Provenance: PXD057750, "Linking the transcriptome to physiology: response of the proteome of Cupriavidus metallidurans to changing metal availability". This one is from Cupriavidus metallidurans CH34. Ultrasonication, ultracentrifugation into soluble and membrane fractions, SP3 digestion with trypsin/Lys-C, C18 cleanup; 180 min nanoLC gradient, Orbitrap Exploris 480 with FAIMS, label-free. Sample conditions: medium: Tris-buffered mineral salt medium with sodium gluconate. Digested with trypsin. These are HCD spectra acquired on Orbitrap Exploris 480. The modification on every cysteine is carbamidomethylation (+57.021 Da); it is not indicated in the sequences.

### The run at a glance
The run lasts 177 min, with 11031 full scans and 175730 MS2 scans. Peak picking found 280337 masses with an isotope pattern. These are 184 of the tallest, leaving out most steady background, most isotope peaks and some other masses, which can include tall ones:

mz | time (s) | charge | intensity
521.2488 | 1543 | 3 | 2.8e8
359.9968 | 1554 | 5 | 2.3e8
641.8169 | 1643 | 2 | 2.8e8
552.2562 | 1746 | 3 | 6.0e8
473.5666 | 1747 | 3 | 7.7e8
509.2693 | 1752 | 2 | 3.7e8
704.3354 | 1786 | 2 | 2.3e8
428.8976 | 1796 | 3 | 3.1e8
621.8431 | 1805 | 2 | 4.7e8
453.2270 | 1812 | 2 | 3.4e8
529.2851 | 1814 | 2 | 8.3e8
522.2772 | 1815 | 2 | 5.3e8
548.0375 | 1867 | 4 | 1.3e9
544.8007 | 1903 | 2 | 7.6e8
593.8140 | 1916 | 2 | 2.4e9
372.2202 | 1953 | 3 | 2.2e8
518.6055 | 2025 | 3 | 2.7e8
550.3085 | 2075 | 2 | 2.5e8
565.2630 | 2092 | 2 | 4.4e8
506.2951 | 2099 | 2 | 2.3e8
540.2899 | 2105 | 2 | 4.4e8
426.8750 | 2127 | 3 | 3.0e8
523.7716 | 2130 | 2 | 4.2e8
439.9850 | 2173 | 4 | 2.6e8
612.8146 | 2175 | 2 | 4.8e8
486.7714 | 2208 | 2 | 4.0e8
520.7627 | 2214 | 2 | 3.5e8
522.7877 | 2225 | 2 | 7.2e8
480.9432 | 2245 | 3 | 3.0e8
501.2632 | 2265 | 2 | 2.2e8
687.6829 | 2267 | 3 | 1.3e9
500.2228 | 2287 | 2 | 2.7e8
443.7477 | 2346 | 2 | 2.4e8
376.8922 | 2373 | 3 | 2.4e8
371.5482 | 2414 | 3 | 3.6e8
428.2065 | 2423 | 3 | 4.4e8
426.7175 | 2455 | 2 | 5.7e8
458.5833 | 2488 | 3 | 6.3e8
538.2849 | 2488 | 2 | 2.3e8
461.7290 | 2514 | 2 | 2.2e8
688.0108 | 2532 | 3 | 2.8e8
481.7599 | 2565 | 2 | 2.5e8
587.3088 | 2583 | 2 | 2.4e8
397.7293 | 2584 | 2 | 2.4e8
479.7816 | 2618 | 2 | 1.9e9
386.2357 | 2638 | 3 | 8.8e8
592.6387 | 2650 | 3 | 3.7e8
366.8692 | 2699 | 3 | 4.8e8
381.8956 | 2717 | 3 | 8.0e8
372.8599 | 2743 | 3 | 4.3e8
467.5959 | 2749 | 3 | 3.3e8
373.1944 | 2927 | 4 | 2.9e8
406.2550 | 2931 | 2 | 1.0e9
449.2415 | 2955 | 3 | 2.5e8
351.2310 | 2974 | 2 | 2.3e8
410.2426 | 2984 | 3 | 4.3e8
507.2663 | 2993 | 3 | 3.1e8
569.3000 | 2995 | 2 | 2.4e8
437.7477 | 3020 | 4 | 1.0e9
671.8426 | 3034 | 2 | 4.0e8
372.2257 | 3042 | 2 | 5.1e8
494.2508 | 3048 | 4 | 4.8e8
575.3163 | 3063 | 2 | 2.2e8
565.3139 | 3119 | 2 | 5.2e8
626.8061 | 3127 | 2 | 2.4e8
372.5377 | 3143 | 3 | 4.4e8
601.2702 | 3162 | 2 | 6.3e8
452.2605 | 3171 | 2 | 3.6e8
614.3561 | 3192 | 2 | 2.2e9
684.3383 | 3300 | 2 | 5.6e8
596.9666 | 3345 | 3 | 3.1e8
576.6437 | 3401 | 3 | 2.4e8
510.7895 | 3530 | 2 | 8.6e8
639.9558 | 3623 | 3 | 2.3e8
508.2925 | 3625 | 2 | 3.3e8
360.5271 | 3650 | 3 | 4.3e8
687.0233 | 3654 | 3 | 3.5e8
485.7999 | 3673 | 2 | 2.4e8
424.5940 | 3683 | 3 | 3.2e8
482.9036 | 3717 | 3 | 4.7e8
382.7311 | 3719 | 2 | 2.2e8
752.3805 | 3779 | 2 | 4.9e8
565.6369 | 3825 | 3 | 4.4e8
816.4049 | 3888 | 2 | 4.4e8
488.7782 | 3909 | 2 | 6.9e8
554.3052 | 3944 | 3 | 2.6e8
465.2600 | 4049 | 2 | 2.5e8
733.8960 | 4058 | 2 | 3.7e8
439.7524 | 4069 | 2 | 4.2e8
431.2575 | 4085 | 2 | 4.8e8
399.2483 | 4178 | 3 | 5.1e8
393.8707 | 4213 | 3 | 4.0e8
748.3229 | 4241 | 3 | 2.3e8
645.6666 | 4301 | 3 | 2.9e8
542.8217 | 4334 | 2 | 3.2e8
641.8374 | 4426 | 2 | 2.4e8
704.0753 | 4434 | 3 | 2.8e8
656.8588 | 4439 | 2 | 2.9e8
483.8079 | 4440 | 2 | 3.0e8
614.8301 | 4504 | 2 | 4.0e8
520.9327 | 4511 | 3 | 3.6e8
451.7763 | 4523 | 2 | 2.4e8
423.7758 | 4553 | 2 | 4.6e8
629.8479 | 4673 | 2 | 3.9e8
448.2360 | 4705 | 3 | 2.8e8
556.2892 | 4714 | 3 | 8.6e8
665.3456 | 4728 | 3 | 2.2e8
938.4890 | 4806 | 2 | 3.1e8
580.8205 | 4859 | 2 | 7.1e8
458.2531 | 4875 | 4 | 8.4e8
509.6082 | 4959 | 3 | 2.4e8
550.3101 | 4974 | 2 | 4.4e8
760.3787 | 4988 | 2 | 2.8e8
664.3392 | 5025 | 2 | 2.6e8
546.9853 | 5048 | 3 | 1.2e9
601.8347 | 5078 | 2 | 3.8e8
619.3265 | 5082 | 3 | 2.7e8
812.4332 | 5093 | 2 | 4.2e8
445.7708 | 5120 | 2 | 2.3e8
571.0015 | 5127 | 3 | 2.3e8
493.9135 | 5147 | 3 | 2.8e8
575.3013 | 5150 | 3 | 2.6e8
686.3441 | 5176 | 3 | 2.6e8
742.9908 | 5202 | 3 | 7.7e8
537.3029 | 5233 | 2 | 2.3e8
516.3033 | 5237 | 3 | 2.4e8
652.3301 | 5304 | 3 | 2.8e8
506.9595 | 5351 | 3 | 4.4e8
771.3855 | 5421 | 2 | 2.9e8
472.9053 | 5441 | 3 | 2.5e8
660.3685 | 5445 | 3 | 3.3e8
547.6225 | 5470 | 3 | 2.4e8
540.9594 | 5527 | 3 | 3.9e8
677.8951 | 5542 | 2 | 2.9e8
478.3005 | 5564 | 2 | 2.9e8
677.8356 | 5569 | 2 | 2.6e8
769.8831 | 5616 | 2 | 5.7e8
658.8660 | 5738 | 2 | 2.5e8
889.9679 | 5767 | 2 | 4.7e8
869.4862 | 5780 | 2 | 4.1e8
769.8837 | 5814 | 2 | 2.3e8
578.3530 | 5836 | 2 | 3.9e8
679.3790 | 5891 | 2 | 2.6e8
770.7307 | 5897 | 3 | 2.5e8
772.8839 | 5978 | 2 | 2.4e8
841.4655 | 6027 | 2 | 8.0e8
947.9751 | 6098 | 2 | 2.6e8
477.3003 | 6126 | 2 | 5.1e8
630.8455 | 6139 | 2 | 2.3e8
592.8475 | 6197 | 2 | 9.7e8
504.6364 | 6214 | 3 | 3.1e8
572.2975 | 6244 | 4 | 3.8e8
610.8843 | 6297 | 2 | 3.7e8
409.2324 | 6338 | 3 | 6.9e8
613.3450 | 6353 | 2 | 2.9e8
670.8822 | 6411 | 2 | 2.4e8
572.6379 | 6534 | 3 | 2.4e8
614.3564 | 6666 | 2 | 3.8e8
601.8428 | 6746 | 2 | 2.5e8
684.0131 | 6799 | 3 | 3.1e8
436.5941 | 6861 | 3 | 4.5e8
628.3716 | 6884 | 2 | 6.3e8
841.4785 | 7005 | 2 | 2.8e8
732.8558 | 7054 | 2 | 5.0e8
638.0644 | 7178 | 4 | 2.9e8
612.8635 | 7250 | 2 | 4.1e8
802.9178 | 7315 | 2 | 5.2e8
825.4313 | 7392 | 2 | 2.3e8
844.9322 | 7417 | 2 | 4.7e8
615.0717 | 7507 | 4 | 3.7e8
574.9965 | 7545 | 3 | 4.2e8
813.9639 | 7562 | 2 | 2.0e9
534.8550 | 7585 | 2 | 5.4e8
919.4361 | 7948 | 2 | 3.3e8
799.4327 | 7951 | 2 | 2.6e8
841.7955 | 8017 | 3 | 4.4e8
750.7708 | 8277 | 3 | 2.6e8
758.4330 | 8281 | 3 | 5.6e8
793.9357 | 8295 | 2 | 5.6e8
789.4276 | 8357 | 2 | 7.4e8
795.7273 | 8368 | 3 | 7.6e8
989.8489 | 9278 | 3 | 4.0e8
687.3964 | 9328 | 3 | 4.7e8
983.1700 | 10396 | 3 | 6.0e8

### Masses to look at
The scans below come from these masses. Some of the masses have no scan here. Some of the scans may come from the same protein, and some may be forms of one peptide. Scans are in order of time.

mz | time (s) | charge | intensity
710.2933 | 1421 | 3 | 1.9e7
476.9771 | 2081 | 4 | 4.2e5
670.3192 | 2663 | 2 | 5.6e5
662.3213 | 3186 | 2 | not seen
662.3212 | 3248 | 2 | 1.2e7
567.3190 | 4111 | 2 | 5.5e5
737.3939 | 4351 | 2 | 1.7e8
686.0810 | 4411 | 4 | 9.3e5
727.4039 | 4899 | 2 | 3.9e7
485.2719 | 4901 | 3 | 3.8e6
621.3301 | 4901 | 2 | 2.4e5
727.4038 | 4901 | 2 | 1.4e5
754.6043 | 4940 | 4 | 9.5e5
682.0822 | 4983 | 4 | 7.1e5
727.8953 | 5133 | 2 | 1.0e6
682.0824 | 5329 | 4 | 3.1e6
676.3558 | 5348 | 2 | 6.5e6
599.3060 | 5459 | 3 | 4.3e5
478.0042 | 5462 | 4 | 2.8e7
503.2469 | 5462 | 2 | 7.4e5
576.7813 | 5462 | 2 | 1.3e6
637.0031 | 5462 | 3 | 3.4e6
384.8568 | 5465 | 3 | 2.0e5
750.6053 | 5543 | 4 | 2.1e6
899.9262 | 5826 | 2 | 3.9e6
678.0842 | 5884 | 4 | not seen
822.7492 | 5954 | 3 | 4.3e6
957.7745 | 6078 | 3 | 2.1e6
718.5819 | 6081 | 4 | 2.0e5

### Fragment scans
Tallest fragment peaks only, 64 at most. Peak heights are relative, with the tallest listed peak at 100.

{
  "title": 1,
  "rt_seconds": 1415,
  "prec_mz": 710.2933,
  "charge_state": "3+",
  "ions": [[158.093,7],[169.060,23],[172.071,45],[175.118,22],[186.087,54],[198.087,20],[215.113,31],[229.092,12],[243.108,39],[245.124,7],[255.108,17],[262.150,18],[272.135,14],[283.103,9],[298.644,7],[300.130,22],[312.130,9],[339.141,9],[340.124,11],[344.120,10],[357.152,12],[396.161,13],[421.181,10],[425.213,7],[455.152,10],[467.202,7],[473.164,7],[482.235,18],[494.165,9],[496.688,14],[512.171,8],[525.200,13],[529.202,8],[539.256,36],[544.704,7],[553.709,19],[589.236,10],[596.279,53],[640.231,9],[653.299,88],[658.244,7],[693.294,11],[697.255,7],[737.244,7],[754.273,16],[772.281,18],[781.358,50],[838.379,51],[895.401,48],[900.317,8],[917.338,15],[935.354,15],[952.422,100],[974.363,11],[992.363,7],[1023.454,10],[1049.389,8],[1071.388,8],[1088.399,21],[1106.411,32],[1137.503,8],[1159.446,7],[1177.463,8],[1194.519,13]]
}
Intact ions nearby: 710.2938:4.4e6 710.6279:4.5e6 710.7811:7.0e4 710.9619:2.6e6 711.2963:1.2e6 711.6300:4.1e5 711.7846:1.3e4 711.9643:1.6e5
Proposed peptide: GQGGGGDEGGYGGGAGGGAGGGGGYSR
Reliability: 0.99
Fragment ions: {"y12": 952.422, "y7": 653.299, "b2": 186.087, "y6": 596.279, "y10": 838.379, "y9": 781.358, "y11": 895.401, "int. GGG": 172.071, "b3": 243.108, "y5": 539.256, "b14": 1106.411, "a3": 215.113, "b2-NH3": 169.060, "y1": 175.118, "b4": 300.130, "b14-H2O": 1088.399, "y4": 482.235, "y2": 262.150, "b10": 772.281, "b10-H2O": 754.273, "b11-H2O": 917.338, "b11": 935.354, "a4": 272.135, "b6-H2O": 396.161, "y16": 1194.519, "int. GGGG": 229.092, "b5": 357.152, "y8-NH3": 693.294, "b12-H2O": 974.363, "b5-NH3": 340.124, "y13": 1023.454, "b5-H2O": 339.141, "b4-NH3": 283.103, "b8-H2O": 640.231, "y15": 1137.503, "b13": 1049.389, "b7-NH3": 512.171, "b7": 529.202, "a2": 158.093, "y2-NH3": 245.124, "b12": 992.363, "y6++": 298.644, "b8": 658.244, "y3": 425.213, "b9-H2O": 697.255, "b15-H2O": 1159.446}

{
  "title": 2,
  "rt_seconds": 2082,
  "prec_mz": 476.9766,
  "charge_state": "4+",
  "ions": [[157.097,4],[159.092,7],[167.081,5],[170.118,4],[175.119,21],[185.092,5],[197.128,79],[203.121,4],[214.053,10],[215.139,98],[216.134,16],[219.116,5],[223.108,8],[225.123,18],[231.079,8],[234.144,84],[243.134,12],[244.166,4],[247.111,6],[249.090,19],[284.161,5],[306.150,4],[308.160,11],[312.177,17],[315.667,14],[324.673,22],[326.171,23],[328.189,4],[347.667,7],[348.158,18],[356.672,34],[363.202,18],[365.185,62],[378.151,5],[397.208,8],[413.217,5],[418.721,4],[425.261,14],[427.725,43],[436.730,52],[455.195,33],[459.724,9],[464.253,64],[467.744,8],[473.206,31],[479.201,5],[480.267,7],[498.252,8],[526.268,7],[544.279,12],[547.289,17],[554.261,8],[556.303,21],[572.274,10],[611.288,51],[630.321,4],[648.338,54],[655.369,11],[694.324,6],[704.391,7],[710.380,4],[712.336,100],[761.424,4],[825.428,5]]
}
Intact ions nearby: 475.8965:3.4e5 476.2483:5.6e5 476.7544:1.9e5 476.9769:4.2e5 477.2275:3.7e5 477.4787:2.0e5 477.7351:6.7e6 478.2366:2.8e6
Proposed peptide: DKQSNEFKEATEWHR
Reliability: 0.60
Alternatives: something unlisted - 0.40
Fragment ions: {"y1": 175.119, "y2": 312.177, "a2": 216.134, "y3": 498.252, "immonium W": 159.092}

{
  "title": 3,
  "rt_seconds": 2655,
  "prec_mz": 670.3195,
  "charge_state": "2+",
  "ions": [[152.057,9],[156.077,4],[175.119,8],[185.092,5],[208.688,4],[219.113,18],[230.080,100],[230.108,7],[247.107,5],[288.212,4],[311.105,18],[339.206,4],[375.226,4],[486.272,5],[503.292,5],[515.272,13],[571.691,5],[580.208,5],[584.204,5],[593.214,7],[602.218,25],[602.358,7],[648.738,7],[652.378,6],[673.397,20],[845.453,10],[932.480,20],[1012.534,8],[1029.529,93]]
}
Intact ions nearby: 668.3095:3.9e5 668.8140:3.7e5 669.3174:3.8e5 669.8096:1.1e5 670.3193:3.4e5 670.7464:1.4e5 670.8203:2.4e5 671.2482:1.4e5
Proposed peptide: YM[Oxidation]PSGDAVTNIR
Reliability: 0.99
Fragment ions: {"y10": 1029.529, "y9": 932.480, "y6": 673.397, "b2": 311.105, "y10++": 515.272, "y8": 845.453, "y1": 175.119, "y5": 602.358, "b2-CH4SO": 247.107, "y4": 503.292, "int. PS": 185.092, "y4-NH3": 486.272}

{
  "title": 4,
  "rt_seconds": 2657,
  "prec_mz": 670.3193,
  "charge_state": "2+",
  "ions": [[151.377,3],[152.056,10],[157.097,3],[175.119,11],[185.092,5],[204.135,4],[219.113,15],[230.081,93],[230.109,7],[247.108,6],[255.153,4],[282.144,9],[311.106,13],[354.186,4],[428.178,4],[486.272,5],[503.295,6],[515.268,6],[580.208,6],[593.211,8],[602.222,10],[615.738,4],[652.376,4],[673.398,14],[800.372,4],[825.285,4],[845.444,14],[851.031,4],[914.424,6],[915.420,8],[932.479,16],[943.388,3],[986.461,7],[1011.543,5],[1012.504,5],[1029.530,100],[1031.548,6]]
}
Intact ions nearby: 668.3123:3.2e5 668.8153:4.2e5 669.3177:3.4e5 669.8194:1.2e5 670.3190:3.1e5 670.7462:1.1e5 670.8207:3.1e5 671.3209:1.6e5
Same precursor as scan 3 and at about the same time. The peaks in common include scan 3's b2, y1, y4, y6, y8, y9, y10 and y10++.
Proposed peptide: YM[Oxidation]PSGDAVTNIR
Reliability: 0.99
Fragment ions: {"y10": 1029.530, "y9": 932.479, "y8": 845.444, "y6": 673.398, "b2": 311.106, "y1": 175.119, "y4": 503.295, "b2-CH4SO": 247.108, "y10++": 515.268, "y10-NH3": 1012.504, "int. PS": 185.092, "int. PSGDA": 428.178, "int. PS-CO": 157.097}

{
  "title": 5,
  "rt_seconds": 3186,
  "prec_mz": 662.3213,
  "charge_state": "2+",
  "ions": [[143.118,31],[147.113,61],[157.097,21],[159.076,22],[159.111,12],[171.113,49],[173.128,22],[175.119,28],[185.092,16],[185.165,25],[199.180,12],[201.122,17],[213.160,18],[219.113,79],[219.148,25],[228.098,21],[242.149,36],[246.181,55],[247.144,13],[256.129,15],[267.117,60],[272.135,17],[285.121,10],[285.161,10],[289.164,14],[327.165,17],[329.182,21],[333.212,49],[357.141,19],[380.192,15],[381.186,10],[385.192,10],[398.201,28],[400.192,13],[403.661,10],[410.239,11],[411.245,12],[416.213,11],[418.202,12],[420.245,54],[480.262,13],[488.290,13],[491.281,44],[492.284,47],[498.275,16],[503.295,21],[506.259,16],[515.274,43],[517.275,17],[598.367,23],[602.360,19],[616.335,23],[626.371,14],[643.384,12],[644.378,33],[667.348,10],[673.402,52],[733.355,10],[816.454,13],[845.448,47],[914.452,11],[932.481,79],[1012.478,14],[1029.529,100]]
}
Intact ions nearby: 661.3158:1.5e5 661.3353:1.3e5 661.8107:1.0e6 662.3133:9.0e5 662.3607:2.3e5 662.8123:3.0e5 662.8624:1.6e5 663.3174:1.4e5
Compared with scan 4, this peptide measures about 16.00 Da lighter. Recurring here: scan 4's y1, y4, y6, y8, y9, y10 and y10++.
Proposed peptide: YMPSGDAVTNIR
Reliability: 0.98
Fragment ions: {"y10": 1029.529, "y9": 932.481, "a2": 267.117, "y6": 673.402, "y8": 845.448, "y10++": 515.274, "y1": 175.119, "y4": 503.295, "int. TNI": 329.182, "y5": 602.360, "int. PSGD": 357.141, "y10-H2O++": 506.259}

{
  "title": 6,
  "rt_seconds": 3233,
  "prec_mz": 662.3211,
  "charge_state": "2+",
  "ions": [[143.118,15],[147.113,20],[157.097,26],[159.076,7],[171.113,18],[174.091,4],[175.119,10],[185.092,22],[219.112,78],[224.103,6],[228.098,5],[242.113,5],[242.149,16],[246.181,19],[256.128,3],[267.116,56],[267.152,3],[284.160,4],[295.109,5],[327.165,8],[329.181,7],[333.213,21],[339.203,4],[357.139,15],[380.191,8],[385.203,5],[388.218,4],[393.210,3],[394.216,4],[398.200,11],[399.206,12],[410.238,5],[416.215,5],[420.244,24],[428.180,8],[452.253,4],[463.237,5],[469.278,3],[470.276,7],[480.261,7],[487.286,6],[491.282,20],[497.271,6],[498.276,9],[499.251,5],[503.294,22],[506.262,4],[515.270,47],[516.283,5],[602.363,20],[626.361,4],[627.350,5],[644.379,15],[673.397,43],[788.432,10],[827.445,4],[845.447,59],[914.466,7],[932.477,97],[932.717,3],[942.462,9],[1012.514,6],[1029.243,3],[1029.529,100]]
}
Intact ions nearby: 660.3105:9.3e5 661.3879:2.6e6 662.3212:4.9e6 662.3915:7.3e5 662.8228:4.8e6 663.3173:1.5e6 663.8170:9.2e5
Same precursor as scan 5. The peaks in common include scan 5's y1, y4, y5, y6, y8, y9, y10 and y10++.
Proposed peptide: YMPSGDAVTNIR
Reliability: 0.99
Fragment ions: {"y10": 1029.529, "y9": 932.477, "y8": 845.447, "a2": 267.116, "y10++": 515.270, "y6": 673.397, "int. PS-CO": 157.097, "int. PS": 185.092, "y4": 503.294, "y5": 602.363, "int. AV": 171.113, "int. AV-CO": 143.118, "int. PSGD": 357.139, "y7": 788.432, "y1": 175.119, "int. PSGDA": 428.180, "int. TNI": 329.181, "y9-H2O": 914.466, "int. PSG-H2O": 224.103, "y10-NH3": 1012.514, "b2": 295.109, "int. PSG": 242.113, "y10-H2O++": 506.262}

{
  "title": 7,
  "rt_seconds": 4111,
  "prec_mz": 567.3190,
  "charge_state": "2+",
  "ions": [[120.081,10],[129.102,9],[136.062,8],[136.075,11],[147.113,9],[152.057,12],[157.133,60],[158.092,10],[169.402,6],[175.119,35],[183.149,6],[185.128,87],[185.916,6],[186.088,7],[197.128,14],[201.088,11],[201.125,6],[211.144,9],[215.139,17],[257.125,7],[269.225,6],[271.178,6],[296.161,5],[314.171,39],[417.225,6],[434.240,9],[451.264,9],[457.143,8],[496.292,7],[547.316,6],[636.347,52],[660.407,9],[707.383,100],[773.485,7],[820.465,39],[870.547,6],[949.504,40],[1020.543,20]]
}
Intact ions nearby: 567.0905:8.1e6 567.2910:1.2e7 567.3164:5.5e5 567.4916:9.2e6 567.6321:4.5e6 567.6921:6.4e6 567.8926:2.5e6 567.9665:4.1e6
Proposed peptide: LAEIAGQYLR
Reliability: 0.99
Fragment ions: {"y6": 707.383, "b2": 185.128, "a2": 157.133, "y5": 636.347, "y8": 949.504, "y7": 820.465, "b3": 314.171, "y1": 175.119, "y9": 1020.543, "immonium Y": 136.075, "int. AE": 201.088, "y1-NH3": 158.092, "y3": 451.264, "y3-NH3": 434.240, "int. AGQ": 257.125, "int. GQ": 186.088, "y2-NH3": 271.178, "b3-H2O": 296.161}

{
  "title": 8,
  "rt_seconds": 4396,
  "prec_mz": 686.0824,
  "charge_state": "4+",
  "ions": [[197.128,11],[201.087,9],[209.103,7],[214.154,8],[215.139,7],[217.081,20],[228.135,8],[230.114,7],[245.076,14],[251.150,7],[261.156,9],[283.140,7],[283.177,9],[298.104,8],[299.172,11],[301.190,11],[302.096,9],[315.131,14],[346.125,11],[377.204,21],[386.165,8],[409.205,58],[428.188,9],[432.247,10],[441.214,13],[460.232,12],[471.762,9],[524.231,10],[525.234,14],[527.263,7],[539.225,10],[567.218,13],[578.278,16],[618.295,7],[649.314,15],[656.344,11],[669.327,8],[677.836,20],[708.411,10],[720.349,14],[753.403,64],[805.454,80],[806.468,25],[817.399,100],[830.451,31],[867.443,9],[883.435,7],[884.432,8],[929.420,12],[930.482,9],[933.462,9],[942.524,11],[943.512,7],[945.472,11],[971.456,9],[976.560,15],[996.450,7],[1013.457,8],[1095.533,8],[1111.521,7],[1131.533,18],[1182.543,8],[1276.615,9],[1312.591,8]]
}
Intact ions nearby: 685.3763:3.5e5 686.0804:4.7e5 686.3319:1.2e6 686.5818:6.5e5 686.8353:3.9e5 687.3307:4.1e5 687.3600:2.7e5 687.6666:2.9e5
Proposed peptide: SVGQEAVQIHGGM[Oxidation]GVTDELPAAHM[Oxidation]FK
Reliability: 0.60
Alternatives: something unlisted - 0.40
Fragment ions: {"y7": 817.399, "y7-CH4SO": 753.403, "y7++": 409.205, "y7-CH4SO++": 377.204, "y4": 578.278, "y5": 649.314, "y6": 720.349, "int. GQE": 315.131, "y3": 441.214, "int. AVQ": 299.172, "int. TDE": 346.125, "int. PAAHM[Oxidation]": 524.231, "y8": 930.482, "int. GQEA": 386.165}

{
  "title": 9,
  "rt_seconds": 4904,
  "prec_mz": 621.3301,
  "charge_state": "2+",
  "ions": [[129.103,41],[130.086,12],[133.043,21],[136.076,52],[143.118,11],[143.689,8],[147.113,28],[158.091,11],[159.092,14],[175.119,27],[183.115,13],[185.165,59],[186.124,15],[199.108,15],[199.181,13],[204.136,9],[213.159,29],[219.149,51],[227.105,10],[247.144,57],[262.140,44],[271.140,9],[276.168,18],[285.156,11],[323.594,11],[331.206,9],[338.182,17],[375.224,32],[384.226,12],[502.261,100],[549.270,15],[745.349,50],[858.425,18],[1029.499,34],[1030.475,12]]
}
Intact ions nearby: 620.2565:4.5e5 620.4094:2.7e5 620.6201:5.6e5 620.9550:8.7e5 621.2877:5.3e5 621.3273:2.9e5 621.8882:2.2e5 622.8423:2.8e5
Proposed peptide: LVGNLGADPETR
Reliability: 0.99
Fragment ions: {"y4": 502.261, "a2": 185.165, "y7": 745.349, "y10": 1029.499, "b2": 213.159, "y1": 175.119, "y8": 858.425, "y2": 276.168, "b4": 384.226, "y1-NH3": 158.091, "int. GNL": 285.156, "int. VGN": 271.140}

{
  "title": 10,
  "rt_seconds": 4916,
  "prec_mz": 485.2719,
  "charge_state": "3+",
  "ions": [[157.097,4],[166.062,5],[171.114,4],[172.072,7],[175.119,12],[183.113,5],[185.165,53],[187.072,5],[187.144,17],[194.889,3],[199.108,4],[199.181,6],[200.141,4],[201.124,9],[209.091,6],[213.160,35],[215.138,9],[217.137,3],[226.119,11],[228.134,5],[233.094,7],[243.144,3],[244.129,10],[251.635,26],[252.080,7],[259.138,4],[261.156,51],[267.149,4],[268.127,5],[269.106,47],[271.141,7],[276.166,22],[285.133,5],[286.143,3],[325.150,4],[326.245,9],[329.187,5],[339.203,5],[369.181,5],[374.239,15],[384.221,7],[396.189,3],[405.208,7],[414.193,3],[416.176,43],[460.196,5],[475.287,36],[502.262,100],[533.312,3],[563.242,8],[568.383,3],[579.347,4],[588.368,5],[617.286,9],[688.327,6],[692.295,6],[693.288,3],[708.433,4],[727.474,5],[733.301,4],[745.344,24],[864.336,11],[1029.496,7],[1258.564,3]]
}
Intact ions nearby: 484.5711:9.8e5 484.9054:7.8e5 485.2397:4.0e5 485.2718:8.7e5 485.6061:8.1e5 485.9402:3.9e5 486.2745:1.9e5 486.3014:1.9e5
Relative to scan 9, the neutral mass is about 212.15 Da heavier. The two peak together, so the shorter may have broken off the longer in the ion source. The peaks in common include that scan's y1, y2, y4, y7 and y10.
Proposed peptide: VILVGNLGADPETR
Reliability: 0.99
Fragment ions: {"y4": 502.262, "a2": 185.165, "b2": 213.160, "y4++": 251.635, "y7": 745.344, "y2": 276.166, "y1": 175.119, "b3": 326.245, "y5": 617.286, "int. VGN": 271.141, "int. GN": 172.072, "int. LVGN": 384.221, "y3": 405.208, "y10": 1029.496, "y6": 688.327, "int. NL": 228.134, "int. AD": 187.072, "b6-NH3": 579.347, "int. VG": 157.097, "int. NL-CO": 200.141, "y2-NH3": 259.138, "int. LG": 171.114}
Probable second peptide in the scan: MHFFEGDITINK, charge 3, m/z 484.57; its peaks: y2 261.156, b2 269.106, y3 374.239, b3 416.176, y4 475.287, b4 563.242, y5 588.368, b7 864.336

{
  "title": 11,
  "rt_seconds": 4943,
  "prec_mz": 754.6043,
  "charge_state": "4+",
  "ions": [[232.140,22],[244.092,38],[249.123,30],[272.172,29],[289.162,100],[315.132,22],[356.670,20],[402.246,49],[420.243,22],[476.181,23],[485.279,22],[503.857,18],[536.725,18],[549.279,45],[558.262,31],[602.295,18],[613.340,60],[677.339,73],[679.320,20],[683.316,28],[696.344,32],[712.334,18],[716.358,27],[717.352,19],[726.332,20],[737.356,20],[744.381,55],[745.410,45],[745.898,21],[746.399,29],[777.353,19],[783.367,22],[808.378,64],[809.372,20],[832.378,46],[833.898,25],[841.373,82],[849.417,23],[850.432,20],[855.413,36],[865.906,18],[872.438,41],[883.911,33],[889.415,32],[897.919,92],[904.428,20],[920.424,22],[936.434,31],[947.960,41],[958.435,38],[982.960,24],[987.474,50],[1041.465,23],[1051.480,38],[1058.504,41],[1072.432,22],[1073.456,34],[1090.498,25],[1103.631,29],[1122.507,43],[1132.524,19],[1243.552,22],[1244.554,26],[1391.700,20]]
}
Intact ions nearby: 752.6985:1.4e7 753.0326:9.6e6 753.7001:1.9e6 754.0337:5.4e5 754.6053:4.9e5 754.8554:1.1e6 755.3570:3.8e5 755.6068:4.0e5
Proposed peptide: KWQDQSGQDKYSTEIVADQMQM[Oxidation]LGGR
Reliability: 0.99
Fragment ions: {"y3": 289.162, "b15++": 897.919, "b14++": 841.373, "y6": 677.339, "y7": 808.378, "y6-CH4SO": 613.340, "y7-CH4SO": 744.381, "y4": 402.246, "b14-H2O++": 832.378, "y5": 549.279, "y10": 1122.507, "y10-CH4SO": 1058.504, "y8-CH4SO": 872.438, "int. QD": 244.092, "b8": 958.435, "y9": 1051.480, "b9": 1073.456, "b15-NH3++": 889.415, "b4": 558.262, "y8": 936.434, "b17++": 982.960, "y2": 232.140, "y5-CH4SO": 485.279, "b12++": 726.332, "y21+++": 777.353}

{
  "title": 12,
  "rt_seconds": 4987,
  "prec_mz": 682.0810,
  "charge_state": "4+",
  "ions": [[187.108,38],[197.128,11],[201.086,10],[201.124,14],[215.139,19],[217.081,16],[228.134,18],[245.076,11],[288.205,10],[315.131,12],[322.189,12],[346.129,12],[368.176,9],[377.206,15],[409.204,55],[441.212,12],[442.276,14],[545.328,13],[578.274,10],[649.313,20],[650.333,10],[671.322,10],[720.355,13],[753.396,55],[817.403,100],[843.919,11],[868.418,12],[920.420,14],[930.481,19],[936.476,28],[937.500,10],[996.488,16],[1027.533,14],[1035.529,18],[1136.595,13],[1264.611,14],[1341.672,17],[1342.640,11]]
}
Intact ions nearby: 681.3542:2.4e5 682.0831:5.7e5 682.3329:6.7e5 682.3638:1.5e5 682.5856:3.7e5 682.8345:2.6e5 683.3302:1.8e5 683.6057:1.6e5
Proposed peptide: SVGQEAVQIHGGMGVTDELPAAHM[Oxidation]FK
Reliability: 0.90
Fragment ions: {"y7": 817.403, "y7++": 409.204, "b2": 187.108, "y5": 649.313, "y8": 930.481, "y7-CH4SO++": 377.206, "y6": 720.355, "int. GQE": 315.131, "y3": 441.212, "y4": 578.274}

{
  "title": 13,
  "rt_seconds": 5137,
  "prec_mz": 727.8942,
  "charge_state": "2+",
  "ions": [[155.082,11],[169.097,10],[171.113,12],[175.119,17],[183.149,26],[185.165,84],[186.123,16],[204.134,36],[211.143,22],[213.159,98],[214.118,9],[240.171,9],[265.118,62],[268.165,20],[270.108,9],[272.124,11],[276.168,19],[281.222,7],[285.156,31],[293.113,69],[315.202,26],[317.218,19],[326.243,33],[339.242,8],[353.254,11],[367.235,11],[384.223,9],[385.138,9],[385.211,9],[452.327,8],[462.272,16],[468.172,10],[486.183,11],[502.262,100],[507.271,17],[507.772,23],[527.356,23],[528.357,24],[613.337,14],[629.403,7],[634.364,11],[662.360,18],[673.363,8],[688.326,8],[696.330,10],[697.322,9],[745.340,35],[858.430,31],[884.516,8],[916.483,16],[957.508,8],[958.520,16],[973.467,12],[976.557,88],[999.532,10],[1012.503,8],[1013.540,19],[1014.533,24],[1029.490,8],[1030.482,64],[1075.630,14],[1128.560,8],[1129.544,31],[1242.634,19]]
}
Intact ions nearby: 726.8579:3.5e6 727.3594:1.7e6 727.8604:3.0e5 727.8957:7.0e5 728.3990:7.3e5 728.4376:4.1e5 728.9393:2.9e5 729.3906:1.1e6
Compared with scan 10, this peptide measures about 0.98 Da heavier. Recurring here: that scan's b2, b3, y1, y2, y4, y6 and y7. Shifted by that mass: that scan's y10 to 1030.482.
Proposed peptide: VILVGN[Deamidated]LGADPETR
Reliability: 0.99
Fragment ions: {"y4": 502.262, "b2": 213.159, "a2": 185.165, "y10": 1030.482, "y7": 745.340, "b3": 326.243, "y8": 858.430, "y11": 1129.544, "y12": 1242.634, "y2": 276.168, "y1": 175.119, "y9": 973.467, "int. VGN[Deamidated]": 272.124, "int. LVGN[Deamidated]": 385.211, "y6": 688.326}

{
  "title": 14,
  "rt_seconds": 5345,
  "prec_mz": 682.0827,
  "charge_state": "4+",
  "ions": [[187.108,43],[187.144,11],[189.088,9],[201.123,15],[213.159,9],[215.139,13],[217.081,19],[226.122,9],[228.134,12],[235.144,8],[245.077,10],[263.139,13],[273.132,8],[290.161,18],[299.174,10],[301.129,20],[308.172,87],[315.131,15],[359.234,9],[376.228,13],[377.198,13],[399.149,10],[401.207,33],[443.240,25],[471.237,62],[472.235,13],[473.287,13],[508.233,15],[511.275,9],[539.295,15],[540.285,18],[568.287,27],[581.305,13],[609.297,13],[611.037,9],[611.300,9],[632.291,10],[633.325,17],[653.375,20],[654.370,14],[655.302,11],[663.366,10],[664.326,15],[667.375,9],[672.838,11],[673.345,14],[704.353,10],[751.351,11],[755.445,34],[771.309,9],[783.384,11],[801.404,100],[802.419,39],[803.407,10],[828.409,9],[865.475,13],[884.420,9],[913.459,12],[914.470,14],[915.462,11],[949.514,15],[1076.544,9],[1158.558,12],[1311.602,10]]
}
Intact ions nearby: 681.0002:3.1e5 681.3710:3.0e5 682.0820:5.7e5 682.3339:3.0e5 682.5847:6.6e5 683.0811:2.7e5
Proposed peptide: SVGQEAVQIHGGM[Oxidation]GVTDELPAAHMFK
Reliability: 0.60
Alternatives: something unlisted - 0.40
Fragment ions: {"y7": 801.404, "int. IHG": 308.172, "b2": 187.108, "y7++": 401.207, "y5": 633.325, "int. PAAHM": 508.233, "int. GQE": 315.131, "y10": 1158.558, "int. PAAHMF": 655.302, "y6": 704.353, "b3-H2O": 226.122, "y4-NH3++": 273.132}

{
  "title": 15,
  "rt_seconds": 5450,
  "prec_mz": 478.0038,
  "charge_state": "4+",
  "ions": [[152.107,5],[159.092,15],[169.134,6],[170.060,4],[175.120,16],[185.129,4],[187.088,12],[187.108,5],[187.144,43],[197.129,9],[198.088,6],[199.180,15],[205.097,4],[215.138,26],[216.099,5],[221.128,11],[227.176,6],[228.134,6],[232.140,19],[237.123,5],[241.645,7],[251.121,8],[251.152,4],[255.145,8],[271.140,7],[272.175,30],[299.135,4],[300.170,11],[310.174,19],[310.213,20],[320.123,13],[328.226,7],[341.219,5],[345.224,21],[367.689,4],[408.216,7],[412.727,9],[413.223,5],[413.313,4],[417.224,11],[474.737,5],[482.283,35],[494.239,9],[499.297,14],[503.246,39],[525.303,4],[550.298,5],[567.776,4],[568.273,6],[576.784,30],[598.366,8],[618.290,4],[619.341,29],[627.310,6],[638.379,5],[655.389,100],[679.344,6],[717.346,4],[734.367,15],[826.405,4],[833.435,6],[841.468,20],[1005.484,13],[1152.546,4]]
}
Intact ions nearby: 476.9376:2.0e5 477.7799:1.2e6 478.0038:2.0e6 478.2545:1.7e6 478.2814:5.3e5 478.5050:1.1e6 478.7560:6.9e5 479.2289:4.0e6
Proposed peptide: LTLINTTFGDVDHHLGR
Reliability: 0.99
Fragment ions: {"a2": 187.144, "y9++": 503.246, "y4": 482.283, "y10++": 576.784, "y5": 619.341, "b2": 215.138, "y3": 345.224, "b3-H2O": 310.213, "y5++": 310.174, "y2": 232.140, "y1": 175.120, "y6": 734.367, "int. LI-CO": 199.180, "y9": 1005.484, "int. FGD": 320.123, "y7++": 417.224, "b2-H2O": 197.129, "y9-H2O++": 494.239, "b3": 328.226, "y4++": 241.645, "y7-H2O++": 408.216, "int. IN": 228.134, "y10-NH3++": 568.273, "y7": 833.435, "int. LI": 227.176, "int. NT-H2O": 198.088, "y11++": 627.310, "int. LIN": 341.219, "int. NT": 216.099, "y8++": 474.737, "b6-H2O": 638.379, "y6++": 367.689, "y10-H2O++": 567.776, "int. FG": 205.097, "int. HL": 251.152, "y10": 1152.546, "y11-H2O++": 618.290, "y6-NH3": 717.346}
Probable second peptide in the scan: LWGVNLPR, charge 2, m/z 477.78; its peaks: b2 300.170, y4 499.297, y5 598.366, y6 655.389, y7 841.468

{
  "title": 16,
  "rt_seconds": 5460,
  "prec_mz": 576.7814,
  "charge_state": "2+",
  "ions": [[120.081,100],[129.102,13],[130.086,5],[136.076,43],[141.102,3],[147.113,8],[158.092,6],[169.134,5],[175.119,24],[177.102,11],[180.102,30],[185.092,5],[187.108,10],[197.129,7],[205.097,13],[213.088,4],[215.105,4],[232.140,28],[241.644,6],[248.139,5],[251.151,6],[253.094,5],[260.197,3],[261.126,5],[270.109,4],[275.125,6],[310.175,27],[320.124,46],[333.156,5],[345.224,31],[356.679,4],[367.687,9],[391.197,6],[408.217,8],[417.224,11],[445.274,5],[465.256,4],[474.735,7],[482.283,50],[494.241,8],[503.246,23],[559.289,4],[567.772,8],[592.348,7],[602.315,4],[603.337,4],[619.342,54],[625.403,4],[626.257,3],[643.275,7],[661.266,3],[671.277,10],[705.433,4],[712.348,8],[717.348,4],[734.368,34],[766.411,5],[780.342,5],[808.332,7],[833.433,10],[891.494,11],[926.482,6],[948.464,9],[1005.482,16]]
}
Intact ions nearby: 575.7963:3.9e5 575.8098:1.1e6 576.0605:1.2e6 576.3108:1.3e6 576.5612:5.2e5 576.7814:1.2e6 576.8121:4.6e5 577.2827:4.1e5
Compared with scan 15, the neutral mass is about 756.44 Da lighter. The two peak together, so the shorter may have broken off the longer in the ion source. Recurring here: that scan's y5++, y6, y6++, y7, y7++, y8++, y9 and y9++.
Proposed peptide: FGDVDHHLGR
Reliability: 0.99
Fragment ions: {"immonium F": 120.081, "y5": 619.342, "y4": 482.283, "b3": 320.124, "y6": 734.368, "y3": 345.224, "y2": 232.140, "y5++": 310.175, "y1": 175.119, "y9++": 503.246, "y9": 1005.482, "b2": 205.097, "y7++": 417.224, "a2": 177.102, "b6": 671.277, "int. DV-CO": 187.108, "y7": 833.433, "y8": 948.464, "y6++": 367.687, "prec-H2O++": 567.772, "y7-H2O++": 408.217, "y9-H2O++": 494.241, "y8++": 474.735, "b7": 808.332, "int. HL": 251.151, "int. HH": 275.125, "y1-NH3": 158.092, "int. DH": 253.094, "a7": 780.342, "y5-NH3": 602.315, "y4-NH3": 465.256, "y6-NH3": 717.348, "int. DV": 215.105}

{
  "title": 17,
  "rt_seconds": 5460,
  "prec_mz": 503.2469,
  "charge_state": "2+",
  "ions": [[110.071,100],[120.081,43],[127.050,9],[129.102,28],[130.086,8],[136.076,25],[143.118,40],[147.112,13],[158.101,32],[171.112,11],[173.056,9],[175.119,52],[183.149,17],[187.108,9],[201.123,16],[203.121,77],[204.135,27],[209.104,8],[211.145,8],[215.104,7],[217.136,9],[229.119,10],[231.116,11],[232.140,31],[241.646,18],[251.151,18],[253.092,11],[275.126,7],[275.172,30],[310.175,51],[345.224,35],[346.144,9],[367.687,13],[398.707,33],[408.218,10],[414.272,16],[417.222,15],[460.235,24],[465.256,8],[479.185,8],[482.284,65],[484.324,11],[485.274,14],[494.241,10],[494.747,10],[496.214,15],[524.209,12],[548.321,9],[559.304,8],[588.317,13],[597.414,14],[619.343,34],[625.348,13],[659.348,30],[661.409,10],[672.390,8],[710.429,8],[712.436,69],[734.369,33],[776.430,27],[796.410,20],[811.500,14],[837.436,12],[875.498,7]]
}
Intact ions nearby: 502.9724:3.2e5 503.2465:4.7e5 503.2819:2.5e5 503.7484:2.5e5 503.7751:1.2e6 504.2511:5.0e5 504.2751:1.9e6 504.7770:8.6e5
Compared with scan 16, this peptide measures about 147.07 Da lighter. The two peak together, so the shorter may have broken off the longer in the ion source. The peaks in common include that scan's y2, y3, y4, y5, y5++, y6, y6++ and y7++. Moved by the same mass: that scan's b3 to 173.056 (b2 here), b6 to 524.209 (b5 here).
Proposed peptide: GDVDHHLGR
Reliability: 0.99
Fragment ions: {"immonium H": 110.071, "y4": 482.284, "y1": 175.119, "y5++": 310.175, "y3": 345.224, "y5": 619.343, "y6": 734.369, "y2": 232.140, "y4++": 241.646, "a5": 496.214, "y7++": 417.222, "y6++": 367.687, "b5": 524.209, "y7-H2O++": 408.218, "prec-H2O++ M+1": 494.747, "prec-H2O++": 494.241, "b2": 173.056, "y4-NH3": 465.256}

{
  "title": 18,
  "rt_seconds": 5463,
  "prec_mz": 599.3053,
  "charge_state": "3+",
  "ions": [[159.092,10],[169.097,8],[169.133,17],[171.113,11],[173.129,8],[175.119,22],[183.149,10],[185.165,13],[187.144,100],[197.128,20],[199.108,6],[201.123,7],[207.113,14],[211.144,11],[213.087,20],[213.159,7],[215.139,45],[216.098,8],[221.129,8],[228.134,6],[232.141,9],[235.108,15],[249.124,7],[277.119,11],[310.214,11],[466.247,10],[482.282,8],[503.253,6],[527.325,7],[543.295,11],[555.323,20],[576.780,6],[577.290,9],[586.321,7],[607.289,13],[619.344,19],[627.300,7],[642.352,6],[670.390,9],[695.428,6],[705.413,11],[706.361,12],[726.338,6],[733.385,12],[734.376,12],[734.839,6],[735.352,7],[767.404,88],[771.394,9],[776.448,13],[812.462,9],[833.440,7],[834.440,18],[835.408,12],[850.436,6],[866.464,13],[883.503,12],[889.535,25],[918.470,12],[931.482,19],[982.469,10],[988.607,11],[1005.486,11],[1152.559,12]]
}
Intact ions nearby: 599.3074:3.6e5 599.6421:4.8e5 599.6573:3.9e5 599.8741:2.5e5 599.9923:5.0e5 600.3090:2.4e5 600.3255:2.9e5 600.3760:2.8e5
Relative to scan 15, this peptide measures about 113.09 Da lighter. Recurring here: that scan's y5, y6, y7, y9, y9++, y10, y10++ and y11++. Moved by the same mass: scan 15's b3 to 215.139 (b2 here).
Proposed peptide: TLINTTFGDVDHHLGR
Reliability: 0.99
Fragment ions: {"a2": 187.144, "b2": 215.139, "y1": 175.119, "b2-H2O": 197.128, "y5": 619.344, "y10": 1152.559, "y6": 734.376, "b3-H2O": 310.214, "y9": 1005.486, "y2": 232.141, "y4": 482.282, "y7": 833.440, "y11++": 627.300, "y10++": 576.780, "b13++": 726.338, "y9++": 503.253, "y13++": 734.839}

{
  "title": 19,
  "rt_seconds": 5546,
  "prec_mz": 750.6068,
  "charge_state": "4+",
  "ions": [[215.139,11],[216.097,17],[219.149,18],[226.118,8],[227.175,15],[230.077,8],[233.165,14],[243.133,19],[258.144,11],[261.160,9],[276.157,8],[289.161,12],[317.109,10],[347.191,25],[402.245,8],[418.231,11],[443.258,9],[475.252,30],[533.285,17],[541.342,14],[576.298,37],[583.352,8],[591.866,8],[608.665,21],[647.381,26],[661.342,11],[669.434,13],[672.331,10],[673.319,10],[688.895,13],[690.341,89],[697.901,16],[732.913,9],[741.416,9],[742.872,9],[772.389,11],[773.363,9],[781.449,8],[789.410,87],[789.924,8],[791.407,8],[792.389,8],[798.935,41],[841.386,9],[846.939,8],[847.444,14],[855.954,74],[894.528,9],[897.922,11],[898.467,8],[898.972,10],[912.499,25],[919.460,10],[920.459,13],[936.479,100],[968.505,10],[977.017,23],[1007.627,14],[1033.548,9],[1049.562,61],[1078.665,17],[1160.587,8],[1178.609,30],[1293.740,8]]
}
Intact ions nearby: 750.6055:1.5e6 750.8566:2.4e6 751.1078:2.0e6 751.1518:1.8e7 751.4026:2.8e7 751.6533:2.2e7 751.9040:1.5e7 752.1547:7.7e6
Against scan 11, the neutral mass is about 15.99 Da lighter. Shared peaks include scan 11's b14++, b15++, y3 and y4. Shifted by that mass: that scan's y5 to 533.285, y6 to 661.342, y7 to 792.389, y8 to 920.459.
Proposed peptide: KWQDQSGQDKYSTEIVADQMQMLGGR
Reliability: 0.90
Fragment ions: {"y5": 533.285, "y8": 920.459, "y3": 289.161, "y6": 661.342, "b15++": 897.922, "b14++": 841.386, "b6": 773.363, "y7": 792.389, "y4": 402.245}
Probable second peptide in the scan: ILKGEKPGAIASQTSDNLELFVNTGAAEK, charge 4, m/z 751.15; its peaks: b2 227.175, y2 276.157, y3 347.191, y4 418.231, y5 475.252, y6 576.298, b6 669.434, y7 690.341, y8 789.410, y9 936.479, b10 1007.627, y10 1049.562, b11 1078.665, y11 1178.609

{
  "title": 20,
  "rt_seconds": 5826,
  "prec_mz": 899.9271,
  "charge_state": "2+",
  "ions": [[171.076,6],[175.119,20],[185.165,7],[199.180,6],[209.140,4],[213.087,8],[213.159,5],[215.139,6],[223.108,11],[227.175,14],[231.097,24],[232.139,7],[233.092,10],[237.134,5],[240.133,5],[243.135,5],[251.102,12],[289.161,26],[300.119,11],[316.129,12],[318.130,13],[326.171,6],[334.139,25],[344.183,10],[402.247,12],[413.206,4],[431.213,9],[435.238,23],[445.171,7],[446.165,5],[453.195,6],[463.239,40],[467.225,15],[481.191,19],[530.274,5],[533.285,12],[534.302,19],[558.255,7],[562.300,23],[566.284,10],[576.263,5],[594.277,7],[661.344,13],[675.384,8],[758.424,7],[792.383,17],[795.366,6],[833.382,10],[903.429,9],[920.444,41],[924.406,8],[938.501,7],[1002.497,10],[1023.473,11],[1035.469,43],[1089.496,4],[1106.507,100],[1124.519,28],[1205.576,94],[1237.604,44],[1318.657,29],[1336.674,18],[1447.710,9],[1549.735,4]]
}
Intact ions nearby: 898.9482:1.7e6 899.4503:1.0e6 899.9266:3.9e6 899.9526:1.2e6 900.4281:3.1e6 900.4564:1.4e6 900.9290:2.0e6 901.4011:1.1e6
Compared with scan 19, this peptide measures about 1200.56 Da lighter. Recurring here: that scan's y3, y4, y5, y6, y7 and y8.
Proposed peptide: YSTEIVADQMQMLGGR
Reliability: 0.99
Fragment ions: {"y10": 1106.507, "y11": 1205.576, "y9": 1035.469, "y8": 920.444, "y12": 1318.657, "y3": 289.161, "b3-H2O": 334.139, "int. TE": 231.097, "y1": 175.119, "b4": 481.191, "y7": 792.383, "y6": 661.344, "int. STE": 318.130, "b2": 251.102, "y4": 402.247, "y5": 533.285, "int. STE-H2O": 300.119, "a2": 223.108, "int. TEI": 344.183, "a5": 566.284, "b2-H2O": 233.092, "int. STEI": 431.213, "y13": 1447.710, "int. TE-H2O": 213.087, "b5": 594.277, "y2": 232.139, "int. IV-CO": 185.165, "a4": 453.195, "int. EI-CO": 215.139, "int. TEI-H2O": 326.171, "b5-H2O": 576.263, "int. EI": 243.135, "int. IV": 213.159}

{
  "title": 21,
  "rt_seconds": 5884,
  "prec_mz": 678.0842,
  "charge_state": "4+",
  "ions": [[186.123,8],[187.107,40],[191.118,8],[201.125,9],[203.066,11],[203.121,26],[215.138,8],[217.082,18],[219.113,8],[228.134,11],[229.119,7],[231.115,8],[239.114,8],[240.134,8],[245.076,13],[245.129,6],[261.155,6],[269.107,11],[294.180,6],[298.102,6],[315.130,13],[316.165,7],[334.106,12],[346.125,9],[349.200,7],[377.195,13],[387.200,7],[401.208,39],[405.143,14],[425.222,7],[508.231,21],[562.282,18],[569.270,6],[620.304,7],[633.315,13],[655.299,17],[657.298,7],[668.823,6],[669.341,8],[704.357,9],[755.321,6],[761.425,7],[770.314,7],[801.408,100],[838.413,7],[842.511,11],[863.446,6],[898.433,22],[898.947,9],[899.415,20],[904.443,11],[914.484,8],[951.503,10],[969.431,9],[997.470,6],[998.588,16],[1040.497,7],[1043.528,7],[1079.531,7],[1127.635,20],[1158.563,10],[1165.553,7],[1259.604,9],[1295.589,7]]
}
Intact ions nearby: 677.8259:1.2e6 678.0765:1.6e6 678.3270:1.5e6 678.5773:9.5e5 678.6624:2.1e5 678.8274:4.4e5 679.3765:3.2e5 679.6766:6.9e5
Compared with scan 12, this peptide measures about 15.99 Da lighter. Shared peaks include scan 12's b2. Moved by the same mass: that scan's y3 to 425.222, y4 to 562.282, y5 to 633.315, y6 to 704.357, y7 to 801.408.
Proposed peptide: SVGQEAVQIHGGMGVTDELPAAHMFK
Reliability: 0.90
Fragment ions: {"y7": 801.408, "b2": 187.107, "y7++": 401.208, "b18++": 898.433, "int. PAAHM": 508.231, "y17++": 899.415, "y4": 562.282, "int. PAAHMF": 655.299, "int. GQE": 315.130, "int. PAAH": 377.195, "y5": 633.315, "y10": 1158.563, "y6": 704.357, "y11": 1259.604, "int. TDE": 346.125, "int. PAA": 240.134, "y8": 914.484, "y3": 425.222, "y9": 1043.528, "y2": 294.180}

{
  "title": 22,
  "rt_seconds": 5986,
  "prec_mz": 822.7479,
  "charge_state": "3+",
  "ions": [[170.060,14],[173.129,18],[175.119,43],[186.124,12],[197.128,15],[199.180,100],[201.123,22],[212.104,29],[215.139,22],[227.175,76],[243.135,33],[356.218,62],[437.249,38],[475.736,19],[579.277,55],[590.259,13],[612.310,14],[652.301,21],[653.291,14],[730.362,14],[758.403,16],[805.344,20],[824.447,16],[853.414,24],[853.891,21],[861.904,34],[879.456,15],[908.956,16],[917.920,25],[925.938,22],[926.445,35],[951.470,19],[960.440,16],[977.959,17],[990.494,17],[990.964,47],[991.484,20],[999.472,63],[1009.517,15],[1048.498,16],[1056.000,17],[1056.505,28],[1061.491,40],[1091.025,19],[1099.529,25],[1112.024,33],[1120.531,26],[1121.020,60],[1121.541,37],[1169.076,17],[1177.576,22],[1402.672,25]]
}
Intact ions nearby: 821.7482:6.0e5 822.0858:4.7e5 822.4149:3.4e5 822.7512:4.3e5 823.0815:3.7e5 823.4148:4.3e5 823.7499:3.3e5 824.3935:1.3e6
Proposed peptide: unassigned

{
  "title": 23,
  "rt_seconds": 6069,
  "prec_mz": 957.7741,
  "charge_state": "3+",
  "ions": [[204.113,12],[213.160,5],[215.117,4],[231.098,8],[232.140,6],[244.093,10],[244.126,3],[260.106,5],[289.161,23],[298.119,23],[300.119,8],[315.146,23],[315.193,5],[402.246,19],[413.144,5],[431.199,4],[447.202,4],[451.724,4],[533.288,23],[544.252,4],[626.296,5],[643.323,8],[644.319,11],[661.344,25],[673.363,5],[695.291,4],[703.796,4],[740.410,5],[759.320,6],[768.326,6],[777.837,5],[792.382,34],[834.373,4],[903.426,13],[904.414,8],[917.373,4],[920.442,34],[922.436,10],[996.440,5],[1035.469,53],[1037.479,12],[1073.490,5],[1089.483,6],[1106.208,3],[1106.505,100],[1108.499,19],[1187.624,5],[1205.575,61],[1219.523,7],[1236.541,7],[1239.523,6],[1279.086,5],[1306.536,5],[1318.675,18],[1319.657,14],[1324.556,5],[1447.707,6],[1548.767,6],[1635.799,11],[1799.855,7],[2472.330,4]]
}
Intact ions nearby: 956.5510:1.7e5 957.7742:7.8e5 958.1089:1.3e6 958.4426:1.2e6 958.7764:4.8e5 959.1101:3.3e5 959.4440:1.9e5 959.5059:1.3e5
Compared with scan 19, this peptide measures about 128.10 Da lighter. Recurring here: that scan's y3, y4, y5, y6, y7 and y8.
Proposed peptide: WQDQSGQDKYSTEIVADQMQMLGGR
Reliability: 0.99
Fragment ions: {"y10": 1106.505, "y11": 1205.575, "y9": 1035.469, "y7": 792.382, "y8": 920.442, "y6": 661.344, "y5": 533.288, "y3": 289.161, "b2": 315.146, "b2-NH3": 298.119, "y4": 402.246, "y12": 1318.675, "y8-NH3": 903.426, "y15": 1635.799, "y6-NH3": 644.319, "int. QD": 244.093, "int. TE": 231.098, "b10": 1236.541, "y10-NH3": 1089.483, "y14": 1548.767, "y13": 1447.707, "b13-H2O++": 768.326, "y2": 232.140, "b11-NH3": 1306.536, "b3-NH3": 413.144, "int. IV": 213.160, "int. QM": 260.106, "y23++": 1279.086, "y2-NH3": 215.117, "b12-H2O++": 703.796}

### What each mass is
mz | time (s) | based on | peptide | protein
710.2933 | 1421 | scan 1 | GQGGGGDEGGYGGGAGGGAGGGGGYSR | ssb1
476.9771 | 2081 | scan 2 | DKQSNEFKEATEWHR (uncertain) | a variant or close relative of ssb1, if the peptide is right
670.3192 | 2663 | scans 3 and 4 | YM[Oxidation]PSGDAVTNIR | ssb1
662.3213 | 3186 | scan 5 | YMPSGDAVTNIR | ssb1
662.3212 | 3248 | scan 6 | YMPSGDAVTNIR | ssb1
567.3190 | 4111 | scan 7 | LAEIAGQYLR | ssb1
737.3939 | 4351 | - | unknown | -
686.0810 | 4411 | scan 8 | SVGQEAVQIHGGM[Oxidation]GVTDELPAAHM[Oxidation]FK (uncertain) | Acyl-CoA dehydrogenase (Q1LPU5), if the peptide is right
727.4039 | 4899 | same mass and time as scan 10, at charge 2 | VILVGNLGADPETR | ssb1
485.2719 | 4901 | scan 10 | VILVGNLGADPETR | ssb1
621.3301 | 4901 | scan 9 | LVGNLGADPETR | ssb1
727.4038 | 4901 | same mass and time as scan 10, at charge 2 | VILVGNLGADPETR | ssb1
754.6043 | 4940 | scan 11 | KWQDQSGQDKYSTEIVADQMQM[Oxidation]LGGR | ssb1
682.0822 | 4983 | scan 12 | SVGQEAVQIHGGMGVTDELPAAHM[Oxidation]FK | Acyl-CoA dehydrogenase (Q1LPU5)
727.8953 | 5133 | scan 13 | VILVGN[Deamidated]LGADPETR | ssb1
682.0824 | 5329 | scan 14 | SVGQEAVQIHGGM[Oxidation]GVTDELPAAHMFK (uncertain) | Acyl-CoA dehydrogenase (Q1LPU5), if the peptide is right
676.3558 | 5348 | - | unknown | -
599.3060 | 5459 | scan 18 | TLINTTFGDVDHHLGR | Acyl-CoA dehydrogenase (Q1LPU5)
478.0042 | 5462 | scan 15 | LTLINTTFGDVDHHLGR | Acyl-CoA dehydrogenase (Q1LPU5)
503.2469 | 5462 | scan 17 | GDVDHHLGR | Acyl-CoA dehydrogenase (Q1LPU5)
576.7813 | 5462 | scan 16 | FGDVDHHLGR | Acyl-CoA dehydrogenase (Q1LPU5)
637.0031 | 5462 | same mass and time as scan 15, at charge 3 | LTLINTTFGDVDHHLGR | Acyl-CoA dehydrogenase (Q1LPU5)
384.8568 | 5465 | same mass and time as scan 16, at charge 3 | FGDVDHHLGR | Acyl-CoA dehydrogenase (Q1LPU5)
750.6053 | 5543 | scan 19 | KWQDQSGQDKYSTEIVADQMQMLGGR | ssb1
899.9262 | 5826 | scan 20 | YSTEIVADQMQMLGGR | ssb1
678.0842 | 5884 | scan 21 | SVGQEAVQIHGGMGVTDELPAAHMFK | Acyl-CoA dehydrogenase (Q1LPU5)
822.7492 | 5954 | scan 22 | unknown | -
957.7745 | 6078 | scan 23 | WQDQSGQDKYSTEIVADQMQMLGGR | ssb1
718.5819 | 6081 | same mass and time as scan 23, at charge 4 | WQDQSGQDKYSTEIVADQMQMLGGR | ssb1

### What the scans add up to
- Scans 1, 3, 4, 5, 6, 7, 9, 10, 11, 13, 19, 20 and 23: 8 peptides of Single-stranded DNA-binding protein (ssb1, Q1LRM5). These scans cover residues 7-32, 62-71 and 86-138 of its 181 residues. Scan 2 may belong here too.
- Scans 12, 15, 16, 17, 18 and 21: 5 peptides of Acyl-CoA dehydrogenase (Rmet_0945, Q1LPU5). These scans cover residues 318-343 and 345-361 of its 372 residues. Scans 8 and 14 may belong here too.